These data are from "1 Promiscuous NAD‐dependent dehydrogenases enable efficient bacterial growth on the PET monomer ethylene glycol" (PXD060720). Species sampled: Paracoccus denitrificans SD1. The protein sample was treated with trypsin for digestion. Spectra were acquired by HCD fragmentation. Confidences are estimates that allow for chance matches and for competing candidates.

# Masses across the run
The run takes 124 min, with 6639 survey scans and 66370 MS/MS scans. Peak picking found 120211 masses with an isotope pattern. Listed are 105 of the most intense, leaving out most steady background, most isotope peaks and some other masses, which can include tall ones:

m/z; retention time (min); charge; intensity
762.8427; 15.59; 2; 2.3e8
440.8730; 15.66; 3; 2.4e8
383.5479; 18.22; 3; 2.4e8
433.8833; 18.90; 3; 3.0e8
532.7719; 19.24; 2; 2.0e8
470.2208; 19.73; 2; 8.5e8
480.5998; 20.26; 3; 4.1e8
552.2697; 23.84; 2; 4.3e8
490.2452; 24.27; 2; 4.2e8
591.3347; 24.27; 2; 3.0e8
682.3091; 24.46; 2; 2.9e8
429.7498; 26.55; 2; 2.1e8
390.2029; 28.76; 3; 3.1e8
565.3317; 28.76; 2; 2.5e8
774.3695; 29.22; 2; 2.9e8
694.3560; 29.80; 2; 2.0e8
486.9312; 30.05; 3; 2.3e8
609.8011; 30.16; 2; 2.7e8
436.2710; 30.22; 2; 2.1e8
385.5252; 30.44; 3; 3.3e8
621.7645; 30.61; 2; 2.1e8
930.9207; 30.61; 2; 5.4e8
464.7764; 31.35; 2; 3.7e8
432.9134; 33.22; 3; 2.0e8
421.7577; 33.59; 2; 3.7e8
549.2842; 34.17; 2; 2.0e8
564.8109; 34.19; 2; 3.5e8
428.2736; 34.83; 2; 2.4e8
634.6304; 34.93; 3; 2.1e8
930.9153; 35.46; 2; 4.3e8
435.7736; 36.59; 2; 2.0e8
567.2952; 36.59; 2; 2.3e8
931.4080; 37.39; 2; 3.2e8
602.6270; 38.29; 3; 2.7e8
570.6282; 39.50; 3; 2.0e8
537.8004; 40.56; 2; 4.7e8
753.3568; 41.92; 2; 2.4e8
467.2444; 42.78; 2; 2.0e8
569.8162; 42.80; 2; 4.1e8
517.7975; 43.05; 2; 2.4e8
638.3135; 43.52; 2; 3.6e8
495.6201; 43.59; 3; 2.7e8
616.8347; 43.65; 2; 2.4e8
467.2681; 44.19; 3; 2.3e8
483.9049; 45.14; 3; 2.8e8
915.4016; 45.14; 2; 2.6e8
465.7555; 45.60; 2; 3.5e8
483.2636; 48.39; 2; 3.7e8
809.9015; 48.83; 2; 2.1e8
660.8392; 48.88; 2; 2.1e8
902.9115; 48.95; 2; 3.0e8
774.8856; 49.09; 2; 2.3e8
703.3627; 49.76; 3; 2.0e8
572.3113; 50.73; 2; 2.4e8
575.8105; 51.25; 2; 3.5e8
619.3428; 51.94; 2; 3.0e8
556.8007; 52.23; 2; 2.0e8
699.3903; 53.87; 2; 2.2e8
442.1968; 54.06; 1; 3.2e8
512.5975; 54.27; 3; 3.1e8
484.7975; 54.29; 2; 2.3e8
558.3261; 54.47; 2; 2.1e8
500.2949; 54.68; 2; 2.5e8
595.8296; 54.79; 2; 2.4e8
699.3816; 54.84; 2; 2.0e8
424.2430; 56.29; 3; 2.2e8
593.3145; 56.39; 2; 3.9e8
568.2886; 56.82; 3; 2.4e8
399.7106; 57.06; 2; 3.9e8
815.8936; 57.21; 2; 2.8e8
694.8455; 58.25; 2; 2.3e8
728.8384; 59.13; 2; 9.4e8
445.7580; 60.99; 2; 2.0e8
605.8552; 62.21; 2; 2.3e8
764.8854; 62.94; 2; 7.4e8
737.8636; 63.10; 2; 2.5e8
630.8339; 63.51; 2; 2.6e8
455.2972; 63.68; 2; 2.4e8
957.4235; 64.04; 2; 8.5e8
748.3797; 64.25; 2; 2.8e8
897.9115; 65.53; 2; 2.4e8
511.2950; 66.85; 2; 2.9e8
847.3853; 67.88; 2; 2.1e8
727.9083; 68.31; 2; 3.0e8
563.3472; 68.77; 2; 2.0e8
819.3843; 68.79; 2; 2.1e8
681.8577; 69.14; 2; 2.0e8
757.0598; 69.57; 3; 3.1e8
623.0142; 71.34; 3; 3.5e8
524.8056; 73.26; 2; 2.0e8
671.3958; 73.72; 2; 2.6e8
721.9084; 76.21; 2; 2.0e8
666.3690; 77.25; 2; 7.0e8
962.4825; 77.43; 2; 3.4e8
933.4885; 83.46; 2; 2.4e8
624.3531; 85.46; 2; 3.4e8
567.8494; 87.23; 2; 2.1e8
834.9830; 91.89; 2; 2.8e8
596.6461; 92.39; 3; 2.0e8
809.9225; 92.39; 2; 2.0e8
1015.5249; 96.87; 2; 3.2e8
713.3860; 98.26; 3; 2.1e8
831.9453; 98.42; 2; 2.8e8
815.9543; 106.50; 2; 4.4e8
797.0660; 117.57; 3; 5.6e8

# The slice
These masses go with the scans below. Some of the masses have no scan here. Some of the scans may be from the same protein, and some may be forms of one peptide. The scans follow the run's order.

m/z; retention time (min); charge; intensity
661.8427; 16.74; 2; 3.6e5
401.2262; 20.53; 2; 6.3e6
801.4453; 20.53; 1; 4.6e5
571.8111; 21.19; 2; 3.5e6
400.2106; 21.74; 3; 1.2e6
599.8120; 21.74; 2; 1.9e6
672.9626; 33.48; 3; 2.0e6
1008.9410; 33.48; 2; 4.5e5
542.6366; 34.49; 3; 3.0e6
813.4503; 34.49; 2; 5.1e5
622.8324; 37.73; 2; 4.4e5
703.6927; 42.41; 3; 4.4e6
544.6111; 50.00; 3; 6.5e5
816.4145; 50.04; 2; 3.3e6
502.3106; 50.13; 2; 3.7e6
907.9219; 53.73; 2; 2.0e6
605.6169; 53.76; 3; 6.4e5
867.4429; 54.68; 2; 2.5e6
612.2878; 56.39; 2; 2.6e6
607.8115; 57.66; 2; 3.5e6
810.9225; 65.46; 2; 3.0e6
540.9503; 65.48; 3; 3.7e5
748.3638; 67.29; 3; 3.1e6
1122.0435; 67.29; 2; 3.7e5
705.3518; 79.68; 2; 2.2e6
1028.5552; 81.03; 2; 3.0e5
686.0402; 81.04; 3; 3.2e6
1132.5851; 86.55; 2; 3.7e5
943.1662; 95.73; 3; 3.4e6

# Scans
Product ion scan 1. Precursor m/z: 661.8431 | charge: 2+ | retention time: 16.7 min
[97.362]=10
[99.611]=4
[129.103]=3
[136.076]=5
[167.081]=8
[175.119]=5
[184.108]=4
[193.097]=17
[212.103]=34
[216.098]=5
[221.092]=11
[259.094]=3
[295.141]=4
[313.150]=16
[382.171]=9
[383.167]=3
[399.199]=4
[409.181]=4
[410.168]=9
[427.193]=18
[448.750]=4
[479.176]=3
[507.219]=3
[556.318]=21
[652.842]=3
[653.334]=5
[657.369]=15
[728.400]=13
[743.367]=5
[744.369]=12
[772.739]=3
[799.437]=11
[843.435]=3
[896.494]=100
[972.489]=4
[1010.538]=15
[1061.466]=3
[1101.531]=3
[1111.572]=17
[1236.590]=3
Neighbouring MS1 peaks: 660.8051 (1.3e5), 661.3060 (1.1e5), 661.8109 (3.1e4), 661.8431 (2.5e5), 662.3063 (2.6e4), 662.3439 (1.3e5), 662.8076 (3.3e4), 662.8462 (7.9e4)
Assignment: PNTNPAATPQGVR
Certainty: very high
Protein: ROK family protein (Pden_0506, A1AZC4)
Annotation: y1 = 175.119, y5 = 556.318, y6 = 657.369, y7 = 728.400, y8 = 799.437, y9 = 896.494, y9^2+ = 448.750, y10 = 1010.538, y11 = 1111.572, b2 = 212.103, b3 = 313.150, b4 = 427.193, b3-H2O = 295.141, b4-H2O = 409.181, b4-NH3 = 410.168, b5-NH3 = 507.219, a2 = 184.108, a4 = 399.199, parent-H2O^2+ = 652.842, parent-NH3^2+ = 653.334, internal-NT = 216.098

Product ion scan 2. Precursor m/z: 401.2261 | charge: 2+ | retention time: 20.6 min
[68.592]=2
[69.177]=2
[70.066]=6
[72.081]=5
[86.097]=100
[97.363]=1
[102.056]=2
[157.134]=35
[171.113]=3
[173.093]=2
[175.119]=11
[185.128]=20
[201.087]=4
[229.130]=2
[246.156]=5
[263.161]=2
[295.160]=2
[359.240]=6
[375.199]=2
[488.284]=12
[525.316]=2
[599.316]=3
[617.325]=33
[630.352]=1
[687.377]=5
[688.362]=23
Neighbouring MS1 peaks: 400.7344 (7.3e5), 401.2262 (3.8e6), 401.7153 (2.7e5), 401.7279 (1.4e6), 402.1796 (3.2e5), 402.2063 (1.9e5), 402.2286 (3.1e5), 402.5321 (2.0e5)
Assignment: LAEELAR
Certainty: high
Competing matches: IAEIEAR (very low)
The evidence is split between these peptides.
Protein: Mucoidy inhibitor MuiA family protein (Pden_2776, A1B5R6)
Annotation for the leading candidate: y1 = 175.119, y2 = 246.156, y3 = 359.240, y4 = 488.284, y5 = 617.325, y6 = 688.362, b2 = 185.128, y2-NH3 = 229.130, y5-H2O = 599.316, a2 = 157.134, internal-AE-CO = 173.093, internal-AE = 201.087, imm L/I = 86.097, imm E = 102.056

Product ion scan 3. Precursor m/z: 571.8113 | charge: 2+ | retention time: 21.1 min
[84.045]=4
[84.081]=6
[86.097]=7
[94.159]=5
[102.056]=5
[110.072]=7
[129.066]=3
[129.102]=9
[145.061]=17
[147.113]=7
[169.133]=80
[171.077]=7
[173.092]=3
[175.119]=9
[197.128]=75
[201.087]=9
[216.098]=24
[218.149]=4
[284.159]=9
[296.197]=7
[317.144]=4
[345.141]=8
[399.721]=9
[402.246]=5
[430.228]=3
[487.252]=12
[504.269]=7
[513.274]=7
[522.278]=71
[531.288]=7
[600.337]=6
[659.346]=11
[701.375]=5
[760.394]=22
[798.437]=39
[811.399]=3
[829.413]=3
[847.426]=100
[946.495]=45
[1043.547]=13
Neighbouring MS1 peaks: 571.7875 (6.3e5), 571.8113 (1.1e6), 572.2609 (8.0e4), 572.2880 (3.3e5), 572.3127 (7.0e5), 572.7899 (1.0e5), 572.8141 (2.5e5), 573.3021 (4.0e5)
Assignment: VPVSTQENLR
Certainty: very high
Protein: Mucoidy inhibitor MuiA family protein (Pden_2776, A1B5R6)
Annotation: y1 = 175.119, y3 = 402.246, y4 = 531.288, y5 = 659.346, y6 = 760.394, y7 = 847.426, y8 = 946.495, y9 = 1043.547, y9^2+ = 522.278, b2 = 197.128, b3 = 296.197, y4-H2O = 513.274, y7-H2O = 829.413, a2 = 169.133, internal-PVS = 284.159, internal-STQ = 317.144, imm E-H2O = 84.045, imm L/I = 86.097, imm E = 102.056
Another precursor seems to contribute: SGAEPTLGPDAK [z=2] - b2 = 145.061, y1 = 147.113, b3 = 216.098, y2 = 218.149, b4 = 345.141, y4 = 430.228, y5 = 487.252, y6 = 600.337, y8 = 798.437

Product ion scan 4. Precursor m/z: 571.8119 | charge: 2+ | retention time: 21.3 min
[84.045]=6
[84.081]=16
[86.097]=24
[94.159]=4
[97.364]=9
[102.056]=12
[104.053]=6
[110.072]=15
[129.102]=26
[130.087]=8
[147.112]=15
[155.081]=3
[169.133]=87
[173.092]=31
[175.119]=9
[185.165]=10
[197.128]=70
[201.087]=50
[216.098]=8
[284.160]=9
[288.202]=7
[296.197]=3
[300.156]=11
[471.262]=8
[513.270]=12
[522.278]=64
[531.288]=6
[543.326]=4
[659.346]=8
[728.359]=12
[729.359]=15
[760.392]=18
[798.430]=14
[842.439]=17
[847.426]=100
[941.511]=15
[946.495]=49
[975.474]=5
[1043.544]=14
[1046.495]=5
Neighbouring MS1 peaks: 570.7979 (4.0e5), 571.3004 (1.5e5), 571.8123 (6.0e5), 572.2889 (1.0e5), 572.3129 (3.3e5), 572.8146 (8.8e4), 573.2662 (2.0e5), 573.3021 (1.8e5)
Same precursor as scan 3 and at about the same time. Shared peaks include scan 3's y1, y4, y5, y6, y7, y8, y9 and y9^2+.
Assignment: VPVSTQENLR
Certainty: very high
Protein: Mucoidy inhibitor MuiA family protein (Pden_2776, A1B5R6)
Annotation: y1 = 175.119, y2 = 288.202, y4 = 531.288, y5 = 659.346, y6 = 760.392, y7 = 847.426, y8 = 946.495, y9 = 1043.544, y9^2+ = 522.278, b2 = 197.128, b3 = 296.197, a2 = 169.133, internal-PVS = 284.160, internal-PVSTQ = 513.270, imm E-H2O = 84.045, imm L/I = 86.097, imm E = 102.056

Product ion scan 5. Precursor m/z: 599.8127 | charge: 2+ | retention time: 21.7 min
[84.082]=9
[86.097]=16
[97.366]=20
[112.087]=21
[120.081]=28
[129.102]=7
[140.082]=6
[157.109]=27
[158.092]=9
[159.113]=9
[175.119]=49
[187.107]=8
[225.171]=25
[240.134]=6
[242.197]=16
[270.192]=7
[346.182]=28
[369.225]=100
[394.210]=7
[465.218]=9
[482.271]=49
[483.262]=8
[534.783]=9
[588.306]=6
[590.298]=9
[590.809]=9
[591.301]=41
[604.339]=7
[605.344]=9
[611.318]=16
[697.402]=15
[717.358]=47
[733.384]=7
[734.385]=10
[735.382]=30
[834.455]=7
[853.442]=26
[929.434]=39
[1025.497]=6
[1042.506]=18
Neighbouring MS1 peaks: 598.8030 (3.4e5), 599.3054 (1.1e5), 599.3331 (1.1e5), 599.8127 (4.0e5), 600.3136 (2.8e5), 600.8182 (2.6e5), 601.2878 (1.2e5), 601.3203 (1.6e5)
Assignment: RIPDEIEGNR
Certainty: very high
Protein: Mucoidy inhibitor MuiA family protein (Pden_2776, A1B5R6)
Annotation: y1 = 175.119, y3 = 346.182, y5 = 588.306, y6 = 717.358, y8 = 929.434, y8^2+ = 465.218, y9 = 1042.506, b2 = 270.192, b4 = 482.271, b5 = 611.318, b7 = 853.442, y1-H2O = 157.109, y1-NH3 = 158.092, y9-NH3 = 1025.497, a2 = 242.197, parent-H2O^2+ = 590.809, parent-NH3^2+ = 591.301, imm L/I = 86.097, imm R-NH3 = 112.087

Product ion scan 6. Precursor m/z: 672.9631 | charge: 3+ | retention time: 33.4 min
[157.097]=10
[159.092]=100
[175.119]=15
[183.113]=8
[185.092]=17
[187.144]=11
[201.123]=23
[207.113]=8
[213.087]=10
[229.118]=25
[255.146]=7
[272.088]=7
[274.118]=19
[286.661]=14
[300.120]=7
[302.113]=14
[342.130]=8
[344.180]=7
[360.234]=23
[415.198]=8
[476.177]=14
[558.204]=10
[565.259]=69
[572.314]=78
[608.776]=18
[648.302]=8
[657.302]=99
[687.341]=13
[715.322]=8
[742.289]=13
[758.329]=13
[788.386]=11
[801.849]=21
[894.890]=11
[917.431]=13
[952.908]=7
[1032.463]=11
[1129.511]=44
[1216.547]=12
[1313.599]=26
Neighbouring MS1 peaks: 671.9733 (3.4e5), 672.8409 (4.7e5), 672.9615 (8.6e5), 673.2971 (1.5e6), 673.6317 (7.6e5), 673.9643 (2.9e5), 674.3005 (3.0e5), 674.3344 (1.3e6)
Assignment: IDWSSDPSPDETDPDGKR
Certainty: very high
Protein: Mucoidy inhibitor MuiA family protein (Pden_2776, A1B5R6)
Annotation: y1 = 175.119, y3 = 360.234, y5 = 572.314, y5^2+ = 286.661, y6 = 687.341, y7 = 788.386, y8 = 917.431, y9 = 1032.463, y10 = 1129.511, y10^2+ = 565.259, y11 = 1216.547, y11^2+ = 608.776, y12 = 1313.599, y12^2+ = 657.302, y14^2+ = 758.329, y15^2+ = 801.849, y16^2+ = 894.890, b2 = 229.118, b3 = 415.198, y12-H2O^2+ = 648.302, a2 = 201.123, internal-PS-CO = 157.097, internal-PS = 185.092, internal-DP = 213.087, internal-WS = 274.118, internal-SDP = 300.120, internal-DW = 302.113, internal-PDE = 342.130, internal-DWSS = 476.177, internal-PDETD = 558.204, imm W = 159.092

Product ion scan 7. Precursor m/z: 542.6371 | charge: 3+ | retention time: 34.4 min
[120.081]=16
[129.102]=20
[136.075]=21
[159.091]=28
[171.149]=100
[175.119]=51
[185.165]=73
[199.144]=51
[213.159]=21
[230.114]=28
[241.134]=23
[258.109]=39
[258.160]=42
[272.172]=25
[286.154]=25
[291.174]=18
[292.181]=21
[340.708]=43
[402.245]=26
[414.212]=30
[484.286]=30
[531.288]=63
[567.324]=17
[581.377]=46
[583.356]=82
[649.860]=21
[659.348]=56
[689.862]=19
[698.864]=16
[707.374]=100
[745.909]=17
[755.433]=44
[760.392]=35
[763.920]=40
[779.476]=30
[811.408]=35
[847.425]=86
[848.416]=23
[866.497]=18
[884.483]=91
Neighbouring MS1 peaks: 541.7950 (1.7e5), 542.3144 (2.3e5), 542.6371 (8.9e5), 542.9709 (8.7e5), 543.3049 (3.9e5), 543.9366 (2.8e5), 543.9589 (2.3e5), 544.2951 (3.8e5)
Relative to scan 4, the neutral mass is about 483.28 Da heavier. Shared peaks include that scan's y1, y4, y5, y6 and y7. Shifted by that mass, divided by the ion's charge: scan 4's b3 to 779.476 (b7 here), y9^2+ to 763.920 (y13^2+ here).
Assignment: VIDRVPVSTQENLR
Certainty: very high
Protein: Mucoidy inhibitor MuiA family protein (Pden_2776, A1B5R6)
Annotation: y1 = 175.119, y3 = 402.245, y4 = 531.288, y5 = 659.348, y6 = 760.392, y7 = 847.425, y11^2+ = 649.860, y12^2+ = 707.374, y13^2+ = 763.920, b2 = 213.159, b4 = 484.286, b5 = 583.356, b5^2+ = 292.181, b6^2+ = 340.708, b7 = 779.476, y12-NH3^2+ = 698.864, a2 = 185.165, internal-TQ = 230.114, internal-QE = 258.109

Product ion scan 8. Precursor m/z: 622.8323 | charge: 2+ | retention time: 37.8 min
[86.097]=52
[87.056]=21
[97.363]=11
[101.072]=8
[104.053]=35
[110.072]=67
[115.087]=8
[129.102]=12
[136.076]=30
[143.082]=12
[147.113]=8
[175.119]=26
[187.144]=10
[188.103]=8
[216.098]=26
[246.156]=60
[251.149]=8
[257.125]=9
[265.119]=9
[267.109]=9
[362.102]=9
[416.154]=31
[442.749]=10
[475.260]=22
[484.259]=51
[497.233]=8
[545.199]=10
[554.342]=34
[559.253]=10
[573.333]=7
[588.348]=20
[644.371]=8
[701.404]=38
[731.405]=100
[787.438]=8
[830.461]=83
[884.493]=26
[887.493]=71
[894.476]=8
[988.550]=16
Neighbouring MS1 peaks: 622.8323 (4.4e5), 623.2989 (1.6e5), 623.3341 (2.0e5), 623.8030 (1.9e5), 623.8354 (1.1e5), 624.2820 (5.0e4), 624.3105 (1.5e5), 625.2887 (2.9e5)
Assignment: unassigned
A peptide near this m/z would explain some peaks: MDDPAQIAASAR [z=2] - y1 = 175.119, y2 = 246.156, b3 = 362.102, y5 = 475.260, y6 = 588.348, y8 = 787.438, y9 = 884.493

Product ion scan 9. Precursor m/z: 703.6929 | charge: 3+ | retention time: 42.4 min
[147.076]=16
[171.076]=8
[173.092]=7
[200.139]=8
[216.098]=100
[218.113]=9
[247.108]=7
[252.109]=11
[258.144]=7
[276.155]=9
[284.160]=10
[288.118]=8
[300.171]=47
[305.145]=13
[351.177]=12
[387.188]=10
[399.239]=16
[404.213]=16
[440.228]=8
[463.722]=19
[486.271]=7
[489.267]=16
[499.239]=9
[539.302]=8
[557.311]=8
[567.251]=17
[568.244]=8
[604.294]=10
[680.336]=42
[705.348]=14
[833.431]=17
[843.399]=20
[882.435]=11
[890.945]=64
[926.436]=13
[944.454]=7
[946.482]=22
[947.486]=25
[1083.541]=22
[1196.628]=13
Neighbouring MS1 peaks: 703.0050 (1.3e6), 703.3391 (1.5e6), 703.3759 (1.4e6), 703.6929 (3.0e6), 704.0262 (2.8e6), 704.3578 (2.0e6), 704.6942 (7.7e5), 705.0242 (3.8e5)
Assignment: no peptide assigned

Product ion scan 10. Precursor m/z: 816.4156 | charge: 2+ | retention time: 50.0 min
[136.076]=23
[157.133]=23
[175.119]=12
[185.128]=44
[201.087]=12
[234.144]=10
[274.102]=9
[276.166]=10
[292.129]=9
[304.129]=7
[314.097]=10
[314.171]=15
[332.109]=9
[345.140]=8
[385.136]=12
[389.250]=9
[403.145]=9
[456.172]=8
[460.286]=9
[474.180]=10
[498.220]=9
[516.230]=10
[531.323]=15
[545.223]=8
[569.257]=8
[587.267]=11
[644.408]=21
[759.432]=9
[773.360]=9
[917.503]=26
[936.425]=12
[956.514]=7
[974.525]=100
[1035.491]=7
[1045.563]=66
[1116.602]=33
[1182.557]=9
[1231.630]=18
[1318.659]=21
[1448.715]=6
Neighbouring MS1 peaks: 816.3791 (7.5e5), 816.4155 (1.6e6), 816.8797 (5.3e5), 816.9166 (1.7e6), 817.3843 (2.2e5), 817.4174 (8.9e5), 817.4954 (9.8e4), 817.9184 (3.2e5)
Assignment: LAESDAAGTGDIAALTR
Certainty: very high
Protein: Mucoidy inhibitor MuiA family protein (Pden_2776, A1B5R6)
Annotation: y1 = 175.119, y2 = 276.166, y3 = 389.250, y4 = 460.286, y5 = 531.323, y6 = 644.408, y7 = 759.432, y9 = 917.503, y10 = 974.525, y11 = 1045.563, y12 = 1116.602, y13 = 1231.630, y14 = 1318.659, b2 = 185.128, b3 = 314.171, b5 = 516.230, b6 = 587.267, y10-H2O = 956.514, b5-H2O = 498.220, b6-H2O = 569.257, a2 = 157.133, internal-AE = 201.087, internal-SDA = 274.102, internal-ESD-H2O = 314.097, internal-ESD = 332.109, internal-SDAA = 345.140, internal-AESD = 403.145
Another precursor seems to contribute: ASYQFVYHMDGVSK [z=2] - y2 = 234.144, y7 = 773.360, y8 = 936.425, y9 = 1035.491, y10 = 1182.557

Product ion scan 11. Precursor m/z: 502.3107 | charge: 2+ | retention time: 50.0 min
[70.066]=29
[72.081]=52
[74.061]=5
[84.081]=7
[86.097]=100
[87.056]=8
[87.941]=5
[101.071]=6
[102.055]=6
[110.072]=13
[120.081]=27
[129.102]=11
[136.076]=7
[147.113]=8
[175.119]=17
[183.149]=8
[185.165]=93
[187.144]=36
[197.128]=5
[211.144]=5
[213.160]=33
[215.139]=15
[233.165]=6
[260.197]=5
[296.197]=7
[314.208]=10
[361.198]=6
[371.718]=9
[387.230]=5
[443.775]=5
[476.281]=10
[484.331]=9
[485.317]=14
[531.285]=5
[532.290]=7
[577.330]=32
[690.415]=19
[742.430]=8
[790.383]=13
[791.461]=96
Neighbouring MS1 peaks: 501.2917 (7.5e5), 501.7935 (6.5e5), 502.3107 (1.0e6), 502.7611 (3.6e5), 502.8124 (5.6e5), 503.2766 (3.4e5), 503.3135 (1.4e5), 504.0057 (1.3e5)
Assignment: VITLTTSLR
Certainty: very high
Protein: Mucoidy inhibitor MuiA family protein (Pden_2776, A1B5R6)
Annotation: y1 = 175.119, y4 = 476.281, y5 = 577.330, y6 = 690.415, y7 = 791.461, b2 = 213.160, b3 = 314.208, y7-H2O^2+ = 387.230, y8-H2O^2+ = 443.775, b3-H2O = 296.197, a2 = 185.165, internal-IT-CO = 187.144, internal-IT-H2O = 197.128, internal-IT = 215.139, imm V = 72.081, imm T = 74.061, imm L/I = 86.097

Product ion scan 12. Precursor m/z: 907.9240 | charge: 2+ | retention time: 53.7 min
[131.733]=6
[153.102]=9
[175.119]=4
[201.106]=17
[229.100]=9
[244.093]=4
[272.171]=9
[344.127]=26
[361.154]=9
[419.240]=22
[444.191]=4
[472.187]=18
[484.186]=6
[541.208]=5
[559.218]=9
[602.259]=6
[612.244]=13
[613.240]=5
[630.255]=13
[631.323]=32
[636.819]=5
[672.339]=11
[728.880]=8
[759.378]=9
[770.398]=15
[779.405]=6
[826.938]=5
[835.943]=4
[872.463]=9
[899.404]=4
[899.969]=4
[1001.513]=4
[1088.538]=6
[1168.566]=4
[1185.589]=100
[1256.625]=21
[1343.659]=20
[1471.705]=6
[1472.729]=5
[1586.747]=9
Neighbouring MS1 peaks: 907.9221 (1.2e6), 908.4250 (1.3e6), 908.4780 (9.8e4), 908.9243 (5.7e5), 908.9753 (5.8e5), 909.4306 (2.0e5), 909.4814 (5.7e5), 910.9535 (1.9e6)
Assignment: PMDQSAPSELQPDFPR
Certainty: very high
Protein: Mucoidy inhibitor MuiA family protein (Pden_2776, A1B5R6)
Annotation: y1 = 175.119, y2 = 272.171, y3 = 419.240, y5 = 631.323, y6 = 759.378, y7 = 872.463, y8 = 1001.513, y9 = 1088.538, y10 = 1185.589, y11 = 1256.625, y12 = 1343.659, y12^2+ = 672.339, y13 = 1471.705, y14 = 1586.747, b2 = 229.100, b3 = 344.127, b4 = 472.187, b5 = 559.218, b6 = 630.255, y10-NH3 = 1168.566, b5-H2O = 541.208, b6-H2O = 612.244, a2 = 201.106, a4 = 444.191, a6 = 602.259, parent-NH3^2+ = 899.404, internal-DQ = 244.093

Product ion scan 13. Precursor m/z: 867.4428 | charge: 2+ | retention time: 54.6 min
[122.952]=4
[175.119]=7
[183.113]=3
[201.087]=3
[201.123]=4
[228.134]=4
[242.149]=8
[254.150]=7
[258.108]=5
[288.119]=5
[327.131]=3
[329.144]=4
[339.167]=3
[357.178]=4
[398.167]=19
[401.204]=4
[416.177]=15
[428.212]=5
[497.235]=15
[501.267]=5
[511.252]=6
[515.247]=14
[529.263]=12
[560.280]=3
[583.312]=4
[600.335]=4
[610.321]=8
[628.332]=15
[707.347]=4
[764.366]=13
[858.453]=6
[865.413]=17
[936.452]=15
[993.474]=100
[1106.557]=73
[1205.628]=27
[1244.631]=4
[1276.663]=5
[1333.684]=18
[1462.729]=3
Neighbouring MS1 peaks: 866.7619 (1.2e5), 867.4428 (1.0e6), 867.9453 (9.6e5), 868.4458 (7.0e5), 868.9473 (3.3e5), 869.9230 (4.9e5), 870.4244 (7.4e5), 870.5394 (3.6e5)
Assignment: ISAEGAVIGATGFQQER
Certainty: very high
Protein: Mucoidy inhibitor MuiA family protein (Pden_2776, A1B5R6)
Annotation: y1 = 175.119, y4 = 560.280, y5 = 707.347, y6 = 764.366, y7 = 865.413, y8 = 936.452, y9 = 993.474, y10 = 1106.557, y11 = 1205.628, y12 = 1276.663, y13 = 1333.684, y14 = 1462.729, b2 = 201.123, b4 = 401.204, b6 = 529.263, b7 = 628.332, b2-H2O = 183.113, b3-H2O = 254.150, b6-H2O = 511.252, b7-H2O = 610.321, a6 = 501.267, a7 = 600.335, internal-AE = 201.087, internal-GAV = 228.134, internal-IGA = 242.149, internal-QE = 258.108, internal-SAE = 288.119, internal-AEGA = 329.144, internal-EGAV = 357.178

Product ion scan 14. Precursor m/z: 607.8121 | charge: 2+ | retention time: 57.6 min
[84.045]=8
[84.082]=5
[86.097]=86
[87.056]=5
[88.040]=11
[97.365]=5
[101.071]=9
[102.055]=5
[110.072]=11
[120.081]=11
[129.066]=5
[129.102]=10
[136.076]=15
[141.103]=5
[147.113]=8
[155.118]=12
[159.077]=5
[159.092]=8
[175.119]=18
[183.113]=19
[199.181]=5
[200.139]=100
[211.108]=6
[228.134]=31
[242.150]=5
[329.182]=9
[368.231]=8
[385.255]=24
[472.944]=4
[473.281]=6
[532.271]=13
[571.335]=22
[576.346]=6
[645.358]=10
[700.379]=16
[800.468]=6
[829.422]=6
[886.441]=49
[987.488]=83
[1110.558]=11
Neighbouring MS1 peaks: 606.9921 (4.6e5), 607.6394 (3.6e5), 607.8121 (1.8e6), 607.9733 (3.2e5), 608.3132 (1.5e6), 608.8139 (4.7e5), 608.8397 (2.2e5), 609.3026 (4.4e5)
Assignment: NLTGEEWPLR
Certainty: very high
Protein: Mucoidy inhibitor MuiA family protein (Pden_2776, A1B5R6)
Annotation: y1 = 175.119, y3 = 385.255, y4 = 571.335, y5 = 700.379, y6 = 829.422, y7 = 886.441, y8 = 987.488, b2 = 228.134, b3 = 329.182, y3-NH3 = 368.231, b2-NH3 = 211.108, a1 = 87.056, a2 = 200.139, internal-TG = 159.077, imm E-H2O = 84.045, imm L/I = 86.097, imm E = 102.055, imm W = 159.092

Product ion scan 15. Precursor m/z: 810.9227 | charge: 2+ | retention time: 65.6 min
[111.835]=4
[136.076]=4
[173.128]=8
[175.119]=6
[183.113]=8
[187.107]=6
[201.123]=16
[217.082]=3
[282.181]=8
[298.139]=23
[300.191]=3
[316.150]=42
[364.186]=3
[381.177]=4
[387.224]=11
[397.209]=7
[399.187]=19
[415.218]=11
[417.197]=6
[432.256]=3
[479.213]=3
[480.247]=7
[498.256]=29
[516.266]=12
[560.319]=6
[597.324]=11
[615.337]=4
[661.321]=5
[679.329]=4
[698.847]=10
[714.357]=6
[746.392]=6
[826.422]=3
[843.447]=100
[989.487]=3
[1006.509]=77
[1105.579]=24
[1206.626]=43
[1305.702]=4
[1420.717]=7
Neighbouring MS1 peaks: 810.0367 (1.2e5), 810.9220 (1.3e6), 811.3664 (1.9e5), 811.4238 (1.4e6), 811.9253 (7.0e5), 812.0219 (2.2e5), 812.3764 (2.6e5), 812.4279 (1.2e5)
Assignment: VTDVTVYPWGAGVTR
Certainty: very high
Protein: Mucoidy inhibitor MuiA family protein (Pden_2776, A1B5R6)
Annotation: y1 = 175.119, y4 = 432.256, y6 = 560.319, y7 = 746.392, y8 = 843.447, y9 = 1006.509, y10 = 1105.579, y11 = 1206.626, y12 = 1305.702, y13 = 1420.717, b2 = 201.123, b3 = 316.150, b4 = 415.218, b5 = 516.266, b6 = 615.337, y8-NH3 = 826.422, y9-NH3 = 989.487, b2-H2O = 183.113, b3-H2O = 298.139, b4-H2O = 397.209, b5-H2O = 498.256, b6-H2O = 597.324, a2 = 173.128, a4 = 387.224, internal-TD = 217.082, internal-VTV-H2O = 282.181, internal-VTV = 300.191, internal-TVY = 364.186, internal-TDVT = 417.197, imm Y = 136.076

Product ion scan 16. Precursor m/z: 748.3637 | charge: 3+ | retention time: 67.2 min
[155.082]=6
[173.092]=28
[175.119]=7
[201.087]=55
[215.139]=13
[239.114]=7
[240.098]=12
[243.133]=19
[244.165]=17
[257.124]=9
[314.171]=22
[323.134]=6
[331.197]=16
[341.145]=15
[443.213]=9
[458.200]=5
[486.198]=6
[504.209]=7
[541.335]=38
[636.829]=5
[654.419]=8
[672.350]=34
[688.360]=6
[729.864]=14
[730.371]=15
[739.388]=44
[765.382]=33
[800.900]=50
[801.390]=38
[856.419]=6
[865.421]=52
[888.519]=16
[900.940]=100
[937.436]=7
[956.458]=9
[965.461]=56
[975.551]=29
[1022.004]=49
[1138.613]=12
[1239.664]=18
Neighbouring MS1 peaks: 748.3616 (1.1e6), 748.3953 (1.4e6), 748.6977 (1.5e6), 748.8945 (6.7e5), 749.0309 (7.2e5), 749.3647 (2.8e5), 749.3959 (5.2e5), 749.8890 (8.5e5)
Assignment: AELEAEAADAGREELAEELAR
Certainty: very high
Protein: Mucoidy inhibitor MuiA family protein (Pden_2776, A1B5R6)
Annotation: y1 = 175.119, y6 = 688.360, y11^2+ = 636.829, y12^2+ = 672.350, y13^2+ = 729.864, y14^2+ = 765.382, y15^2+ = 800.900, y16^2+ = 865.421, y17^2+ = 900.940, y18^2+ = 965.461, y19^2+ = 1022.004, b2 = 201.087, b3 = 314.171, b4 = 443.213, y16-H2O^2+ = 856.419, y18-H2O^2+ = 956.458, a2 = 173.092, internal-EL-CO = 215.139, internal-EL = 243.133, y13^2+ iso1 = 730.371

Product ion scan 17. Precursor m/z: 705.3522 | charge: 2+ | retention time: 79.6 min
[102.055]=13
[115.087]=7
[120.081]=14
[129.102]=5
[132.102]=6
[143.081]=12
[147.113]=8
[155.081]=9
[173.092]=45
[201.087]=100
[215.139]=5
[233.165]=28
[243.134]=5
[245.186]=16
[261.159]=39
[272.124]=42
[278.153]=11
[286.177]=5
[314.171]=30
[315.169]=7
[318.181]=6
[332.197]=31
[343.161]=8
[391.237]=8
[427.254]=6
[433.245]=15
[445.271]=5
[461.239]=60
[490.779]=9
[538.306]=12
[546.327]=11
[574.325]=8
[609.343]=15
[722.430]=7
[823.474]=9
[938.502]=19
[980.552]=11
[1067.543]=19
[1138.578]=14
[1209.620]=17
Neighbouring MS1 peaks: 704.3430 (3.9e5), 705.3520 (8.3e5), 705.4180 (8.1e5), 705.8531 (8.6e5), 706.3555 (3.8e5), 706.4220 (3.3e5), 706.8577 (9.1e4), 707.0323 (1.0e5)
Assignment: AEAAEDTIAFLMK
Certainty: very high
Protein: Mucoidy inhibitor MuiA family protein (Pden_2776, A1B5R6)
Annotation: y1 = 147.113, y2 = 278.153, y3 = 391.237, y4 = 538.306, y5 = 609.343, y6 = 722.430, y7 = 823.474, y8 = 938.502, y9 = 1067.543, y10 = 1138.578, y11 = 1209.620, b2 = 201.087, b3 = 272.124, b4 = 343.161, y1-H2O = 129.102, y8-NH3^2+ = 461.239, a2 = 173.092, internal-AA-CO = 115.087, internal-AA = 143.081, internal-TI = 215.139, internal-FL-CO = 233.165, internal-FL = 261.159, internal-TIA = 286.177, internal-IAF = 332.197, internal-TIAF = 433.245, imm E = 102.055, imm F = 120.081

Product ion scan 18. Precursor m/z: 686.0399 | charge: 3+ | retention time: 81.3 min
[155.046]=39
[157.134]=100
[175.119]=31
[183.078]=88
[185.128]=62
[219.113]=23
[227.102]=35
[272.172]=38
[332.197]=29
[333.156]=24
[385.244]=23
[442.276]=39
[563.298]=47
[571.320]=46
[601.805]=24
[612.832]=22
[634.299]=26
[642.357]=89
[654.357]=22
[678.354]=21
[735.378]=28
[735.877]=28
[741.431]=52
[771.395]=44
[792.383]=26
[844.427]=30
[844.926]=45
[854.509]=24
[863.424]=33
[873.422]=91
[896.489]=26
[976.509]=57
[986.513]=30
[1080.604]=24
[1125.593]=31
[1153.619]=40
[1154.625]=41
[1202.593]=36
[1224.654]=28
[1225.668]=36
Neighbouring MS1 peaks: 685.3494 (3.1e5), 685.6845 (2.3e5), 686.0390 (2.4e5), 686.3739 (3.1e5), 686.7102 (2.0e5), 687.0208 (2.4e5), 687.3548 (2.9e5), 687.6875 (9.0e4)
Assignment: LPLDSHELAPEIVAEAVPR
Certainty: very high
Protein: Mucoidy inhibitor MuiA family protein (Pden_2776, A1B5R6)
Annotation: y1 = 175.119, y2 = 272.172, y4 = 442.276, y5 = 571.320, y6 = 642.357, y7 = 741.431, y8 = 854.509, y10 = 1080.604, b7 = 792.383, b9 = 976.509, b11^2+ = 601.805
Another precursor seems to contribute: ITAVIPYFGYAR [z=2] - b4 = 385.244, y7 = 873.422, y8 = 986.513, b10 = 1125.593

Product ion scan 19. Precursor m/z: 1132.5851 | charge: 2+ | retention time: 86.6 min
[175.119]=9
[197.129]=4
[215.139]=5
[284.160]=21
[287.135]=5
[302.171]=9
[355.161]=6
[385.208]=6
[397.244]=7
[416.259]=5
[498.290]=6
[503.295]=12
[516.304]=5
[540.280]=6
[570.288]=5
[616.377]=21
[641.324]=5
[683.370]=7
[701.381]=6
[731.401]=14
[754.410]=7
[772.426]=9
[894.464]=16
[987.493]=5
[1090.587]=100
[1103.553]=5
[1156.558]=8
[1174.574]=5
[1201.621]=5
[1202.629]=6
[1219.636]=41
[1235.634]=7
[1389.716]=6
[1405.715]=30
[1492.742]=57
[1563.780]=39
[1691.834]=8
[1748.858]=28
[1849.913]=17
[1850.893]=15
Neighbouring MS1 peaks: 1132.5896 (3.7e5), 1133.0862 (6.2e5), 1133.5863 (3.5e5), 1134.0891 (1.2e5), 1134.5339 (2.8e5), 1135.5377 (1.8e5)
Assignment: ITSLTGQASWEPVYDLSLQR
Certainty: very high
Protein: Mucoidy inhibitor MuiA family protein (Pden_2776, A1B5R6)
Annotation: y1 = 175.119, y3 = 416.259, y4 = 503.295, y5 = 616.377, y6 = 731.401, y7 = 894.464, y9 = 1090.587, y10 = 1219.636, y11 = 1405.715, y12 = 1492.742, y13 = 1563.780, y14 = 1691.834, y15 = 1748.858, y16 = 1849.913, b2 = 215.139, b3 = 302.171, b5 = 516.304, b7 = 701.381, b8 = 772.426, b11 = 1174.574, y10-H2O = 1201.621, b2-H2O = 197.129, b3-H2O = 284.160, b4-H2O = 397.244, b5-H2O = 498.290, b7-H2O = 683.370, b8-H2O = 754.410, b11-H2O = 1156.558, internal-TGQ = 287.135, y10-H2O iso1 = 1202.629

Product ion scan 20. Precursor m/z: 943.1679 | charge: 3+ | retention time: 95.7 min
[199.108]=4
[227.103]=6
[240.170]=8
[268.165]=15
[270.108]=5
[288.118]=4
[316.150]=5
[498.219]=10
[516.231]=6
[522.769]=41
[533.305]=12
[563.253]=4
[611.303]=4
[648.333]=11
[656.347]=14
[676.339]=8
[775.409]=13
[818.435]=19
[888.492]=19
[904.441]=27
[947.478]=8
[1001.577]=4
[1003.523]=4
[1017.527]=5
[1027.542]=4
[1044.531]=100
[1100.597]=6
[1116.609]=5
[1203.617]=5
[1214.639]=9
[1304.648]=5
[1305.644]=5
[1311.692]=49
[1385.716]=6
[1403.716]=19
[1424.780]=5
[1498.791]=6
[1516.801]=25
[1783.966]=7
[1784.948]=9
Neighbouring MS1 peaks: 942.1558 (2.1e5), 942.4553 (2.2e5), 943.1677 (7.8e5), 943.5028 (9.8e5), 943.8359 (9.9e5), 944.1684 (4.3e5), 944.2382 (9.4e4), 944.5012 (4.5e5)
Assignment: EASLDLPAGAHELVIPGIPEGIDASSLR
Certainty: high
Protein: Mucoidy inhibitor MuiA family protein (Pden_2776, A1B5R6)
Annotation: y5 = 533.305, y6 = 648.333, y8 = 818.435, y9 = 947.478, y10 = 1044.531, y10^2+ = 522.769, y12 = 1214.639, y13 = 1311.692, y13^2+ = 656.347, y14 = 1424.780, b3 = 288.118, b5 = 516.231, b13 = 1304.648, b14 = 1403.716, b15 = 1516.801, b18 = 1783.966, b3-H2O = 270.108, b5-H2O = 498.219, b6-H2O = 611.303, b14-H2O = 1385.716, b15-H2O = 1498.791, internal-PE-CO = 199.108, internal-PE = 227.103, internal-IPG = 268.165, internal-SLD = 316.150, internal-PAGAHE = 563.253, b13 iso1 = 1305.644

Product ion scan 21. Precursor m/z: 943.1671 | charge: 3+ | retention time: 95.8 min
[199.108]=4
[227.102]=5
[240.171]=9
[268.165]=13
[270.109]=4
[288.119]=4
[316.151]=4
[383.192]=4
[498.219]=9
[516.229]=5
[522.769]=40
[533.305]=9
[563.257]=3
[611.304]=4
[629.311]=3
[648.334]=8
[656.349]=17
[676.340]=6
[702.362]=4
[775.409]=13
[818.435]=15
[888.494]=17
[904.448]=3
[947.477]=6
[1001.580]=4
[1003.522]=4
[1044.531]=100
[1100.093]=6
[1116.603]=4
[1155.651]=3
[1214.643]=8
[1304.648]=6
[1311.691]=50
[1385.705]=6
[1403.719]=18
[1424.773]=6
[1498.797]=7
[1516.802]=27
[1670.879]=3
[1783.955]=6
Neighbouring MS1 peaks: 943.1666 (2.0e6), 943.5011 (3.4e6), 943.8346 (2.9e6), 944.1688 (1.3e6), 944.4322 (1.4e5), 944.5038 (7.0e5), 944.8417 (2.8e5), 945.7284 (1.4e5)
The same precursor as scan 20 and at about the same time. Shared peaks include that scan's y8, y9, y10, y10^2+, y12, y13, y13^2+ and y14.
Assignment: EASLDLPAGAHELVIPGIPEGIDASSLR
Certainty: high
Protein: Mucoidy inhibitor MuiA family protein (Pden_2776, A1B5R6)
Annotation: y5 = 533.305, y6 = 648.334, y8 = 818.435, y9 = 947.477, y10 = 1044.531, y10^2+ = 522.769, y12 = 1214.643, y13 = 1311.691, y13^2+ = 656.349, y14 = 1424.773, y22^2+ = 1100.093, b3 = 288.119, b5 = 516.229, b6 = 629.311, b13 = 1304.648, b14 = 1403.719, b14^2+ = 702.362, b15 = 1516.802, b17 = 1670.879, b18 = 1783.955, b3-H2O = 270.109, b4-H2O = 383.192, b5-H2O = 498.219, b6-H2O = 611.304, b14-H2O = 1385.705, b15-H2O = 1498.797, internal-PE-CO = 199.108, internal-PE = 227.102, internal-IPG = 268.165, internal-SLD = 316.151, internal-PAGAHE = 563.257

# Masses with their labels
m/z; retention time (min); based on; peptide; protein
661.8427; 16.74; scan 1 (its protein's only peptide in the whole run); PNTNPAATPQGVR; ROK family protein (A1AZC4) (rests on one peptide)
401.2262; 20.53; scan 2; LAEELAR; Mucoidy inhibitor MuiA family protein (A1B5R6)
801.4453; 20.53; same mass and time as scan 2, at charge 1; LAEELAR; Mucoidy inhibitor MuiA family protein (A1B5R6)
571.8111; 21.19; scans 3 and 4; VPVSTQENLR; Mucoidy inhibitor MuiA family protein (A1B5R6)
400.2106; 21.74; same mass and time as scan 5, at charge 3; RIPDEIEGNR; Mucoidy inhibitor MuiA family protein (A1B5R6)
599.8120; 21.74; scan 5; RIPDEIEGNR; Mucoidy inhibitor MuiA family protein (A1B5R6)
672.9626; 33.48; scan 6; IDWSSDPSPDETDPDGKR; Mucoidy inhibitor MuiA family protein (A1B5R6)
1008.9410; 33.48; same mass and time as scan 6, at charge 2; IDWSSDPSPDETDPDGKR; Mucoidy inhibitor MuiA family protein (A1B5R6)
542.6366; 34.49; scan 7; VIDRVPVSTQENLR; Mucoidy inhibitor MuiA family protein (A1B5R6)
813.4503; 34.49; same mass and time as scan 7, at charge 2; VIDRVPVSTQENLR; Mucoidy inhibitor MuiA family protein (A1B5R6)
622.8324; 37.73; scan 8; unlabelled; -
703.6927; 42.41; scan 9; unlabelled; -
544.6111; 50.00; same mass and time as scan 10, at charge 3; LAESDAAGTGDIAALTR; Mucoidy inhibitor MuiA family protein (A1B5R6)
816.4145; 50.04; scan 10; LAESDAAGTGDIAALTR; Mucoidy inhibitor MuiA family protein (A1B5R6)
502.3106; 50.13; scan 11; VITLTTSLR; Mucoidy inhibitor MuiA family protein (A1B5R6)
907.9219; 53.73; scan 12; PMDQSAPSELQPDFPR; Mucoidy inhibitor MuiA family protein (A1B5R6)
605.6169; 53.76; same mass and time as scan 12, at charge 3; PMDQSAPSELQPDFPR; Mucoidy inhibitor MuiA family protein (A1B5R6)
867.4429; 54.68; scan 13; ISAEGAVIGATGFQQER; Mucoidy inhibitor MuiA family protein (A1B5R6)
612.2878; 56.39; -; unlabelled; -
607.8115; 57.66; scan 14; NLTGEEWPLR; Mucoidy inhibitor MuiA family protein (A1B5R6)
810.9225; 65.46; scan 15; VTDVTVYPWGAGVTR; Mucoidy inhibitor MuiA family protein (A1B5R6)
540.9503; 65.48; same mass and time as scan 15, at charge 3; VTDVTVYPWGAGVTR; Mucoidy inhibitor MuiA family protein (A1B5R6)
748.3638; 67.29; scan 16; AELEAEAADAGREELAEELAR; Mucoidy inhibitor MuiA family protein (A1B5R6)
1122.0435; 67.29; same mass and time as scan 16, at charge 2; AELEAEAADAGREELAEELAR; Mucoidy inhibitor MuiA family protein (A1B5R6)
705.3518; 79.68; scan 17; AEAAEDTIAFLMK; Mucoidy inhibitor MuiA family protein (A1B5R6)
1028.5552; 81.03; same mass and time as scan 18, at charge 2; LPLDSHELAPEIVAEAVPR; Mucoidy inhibitor MuiA family protein (A1B5R6)
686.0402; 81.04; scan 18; LPLDSHELAPEIVAEAVPR; Mucoidy inhibitor MuiA family protein (A1B5R6)
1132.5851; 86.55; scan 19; ITSLTGQASWEPVYDLSLQR; Mucoidy inhibitor MuiA family protein (A1B5R6)
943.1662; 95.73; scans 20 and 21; EASLDLPAGAHELVIPGIPEGIDASSLR; Mucoidy inhibitor MuiA family protein (A1B5R6)

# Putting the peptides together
- Scans 2, 3, 4, 5, 6, 7, 10, 11, 12, 13, 14, 15, 16, 17, 18, 19, 20 and 21: 16 peptides of Mucoidy inhibitor MuiA family protein (Pden_2776, A1B5R6). These scans cover residues 27-86, 126-155, 171-191, 224-243, 276-291, 361-379, 441-450, 469-510 and 526-534 of its 545 residues.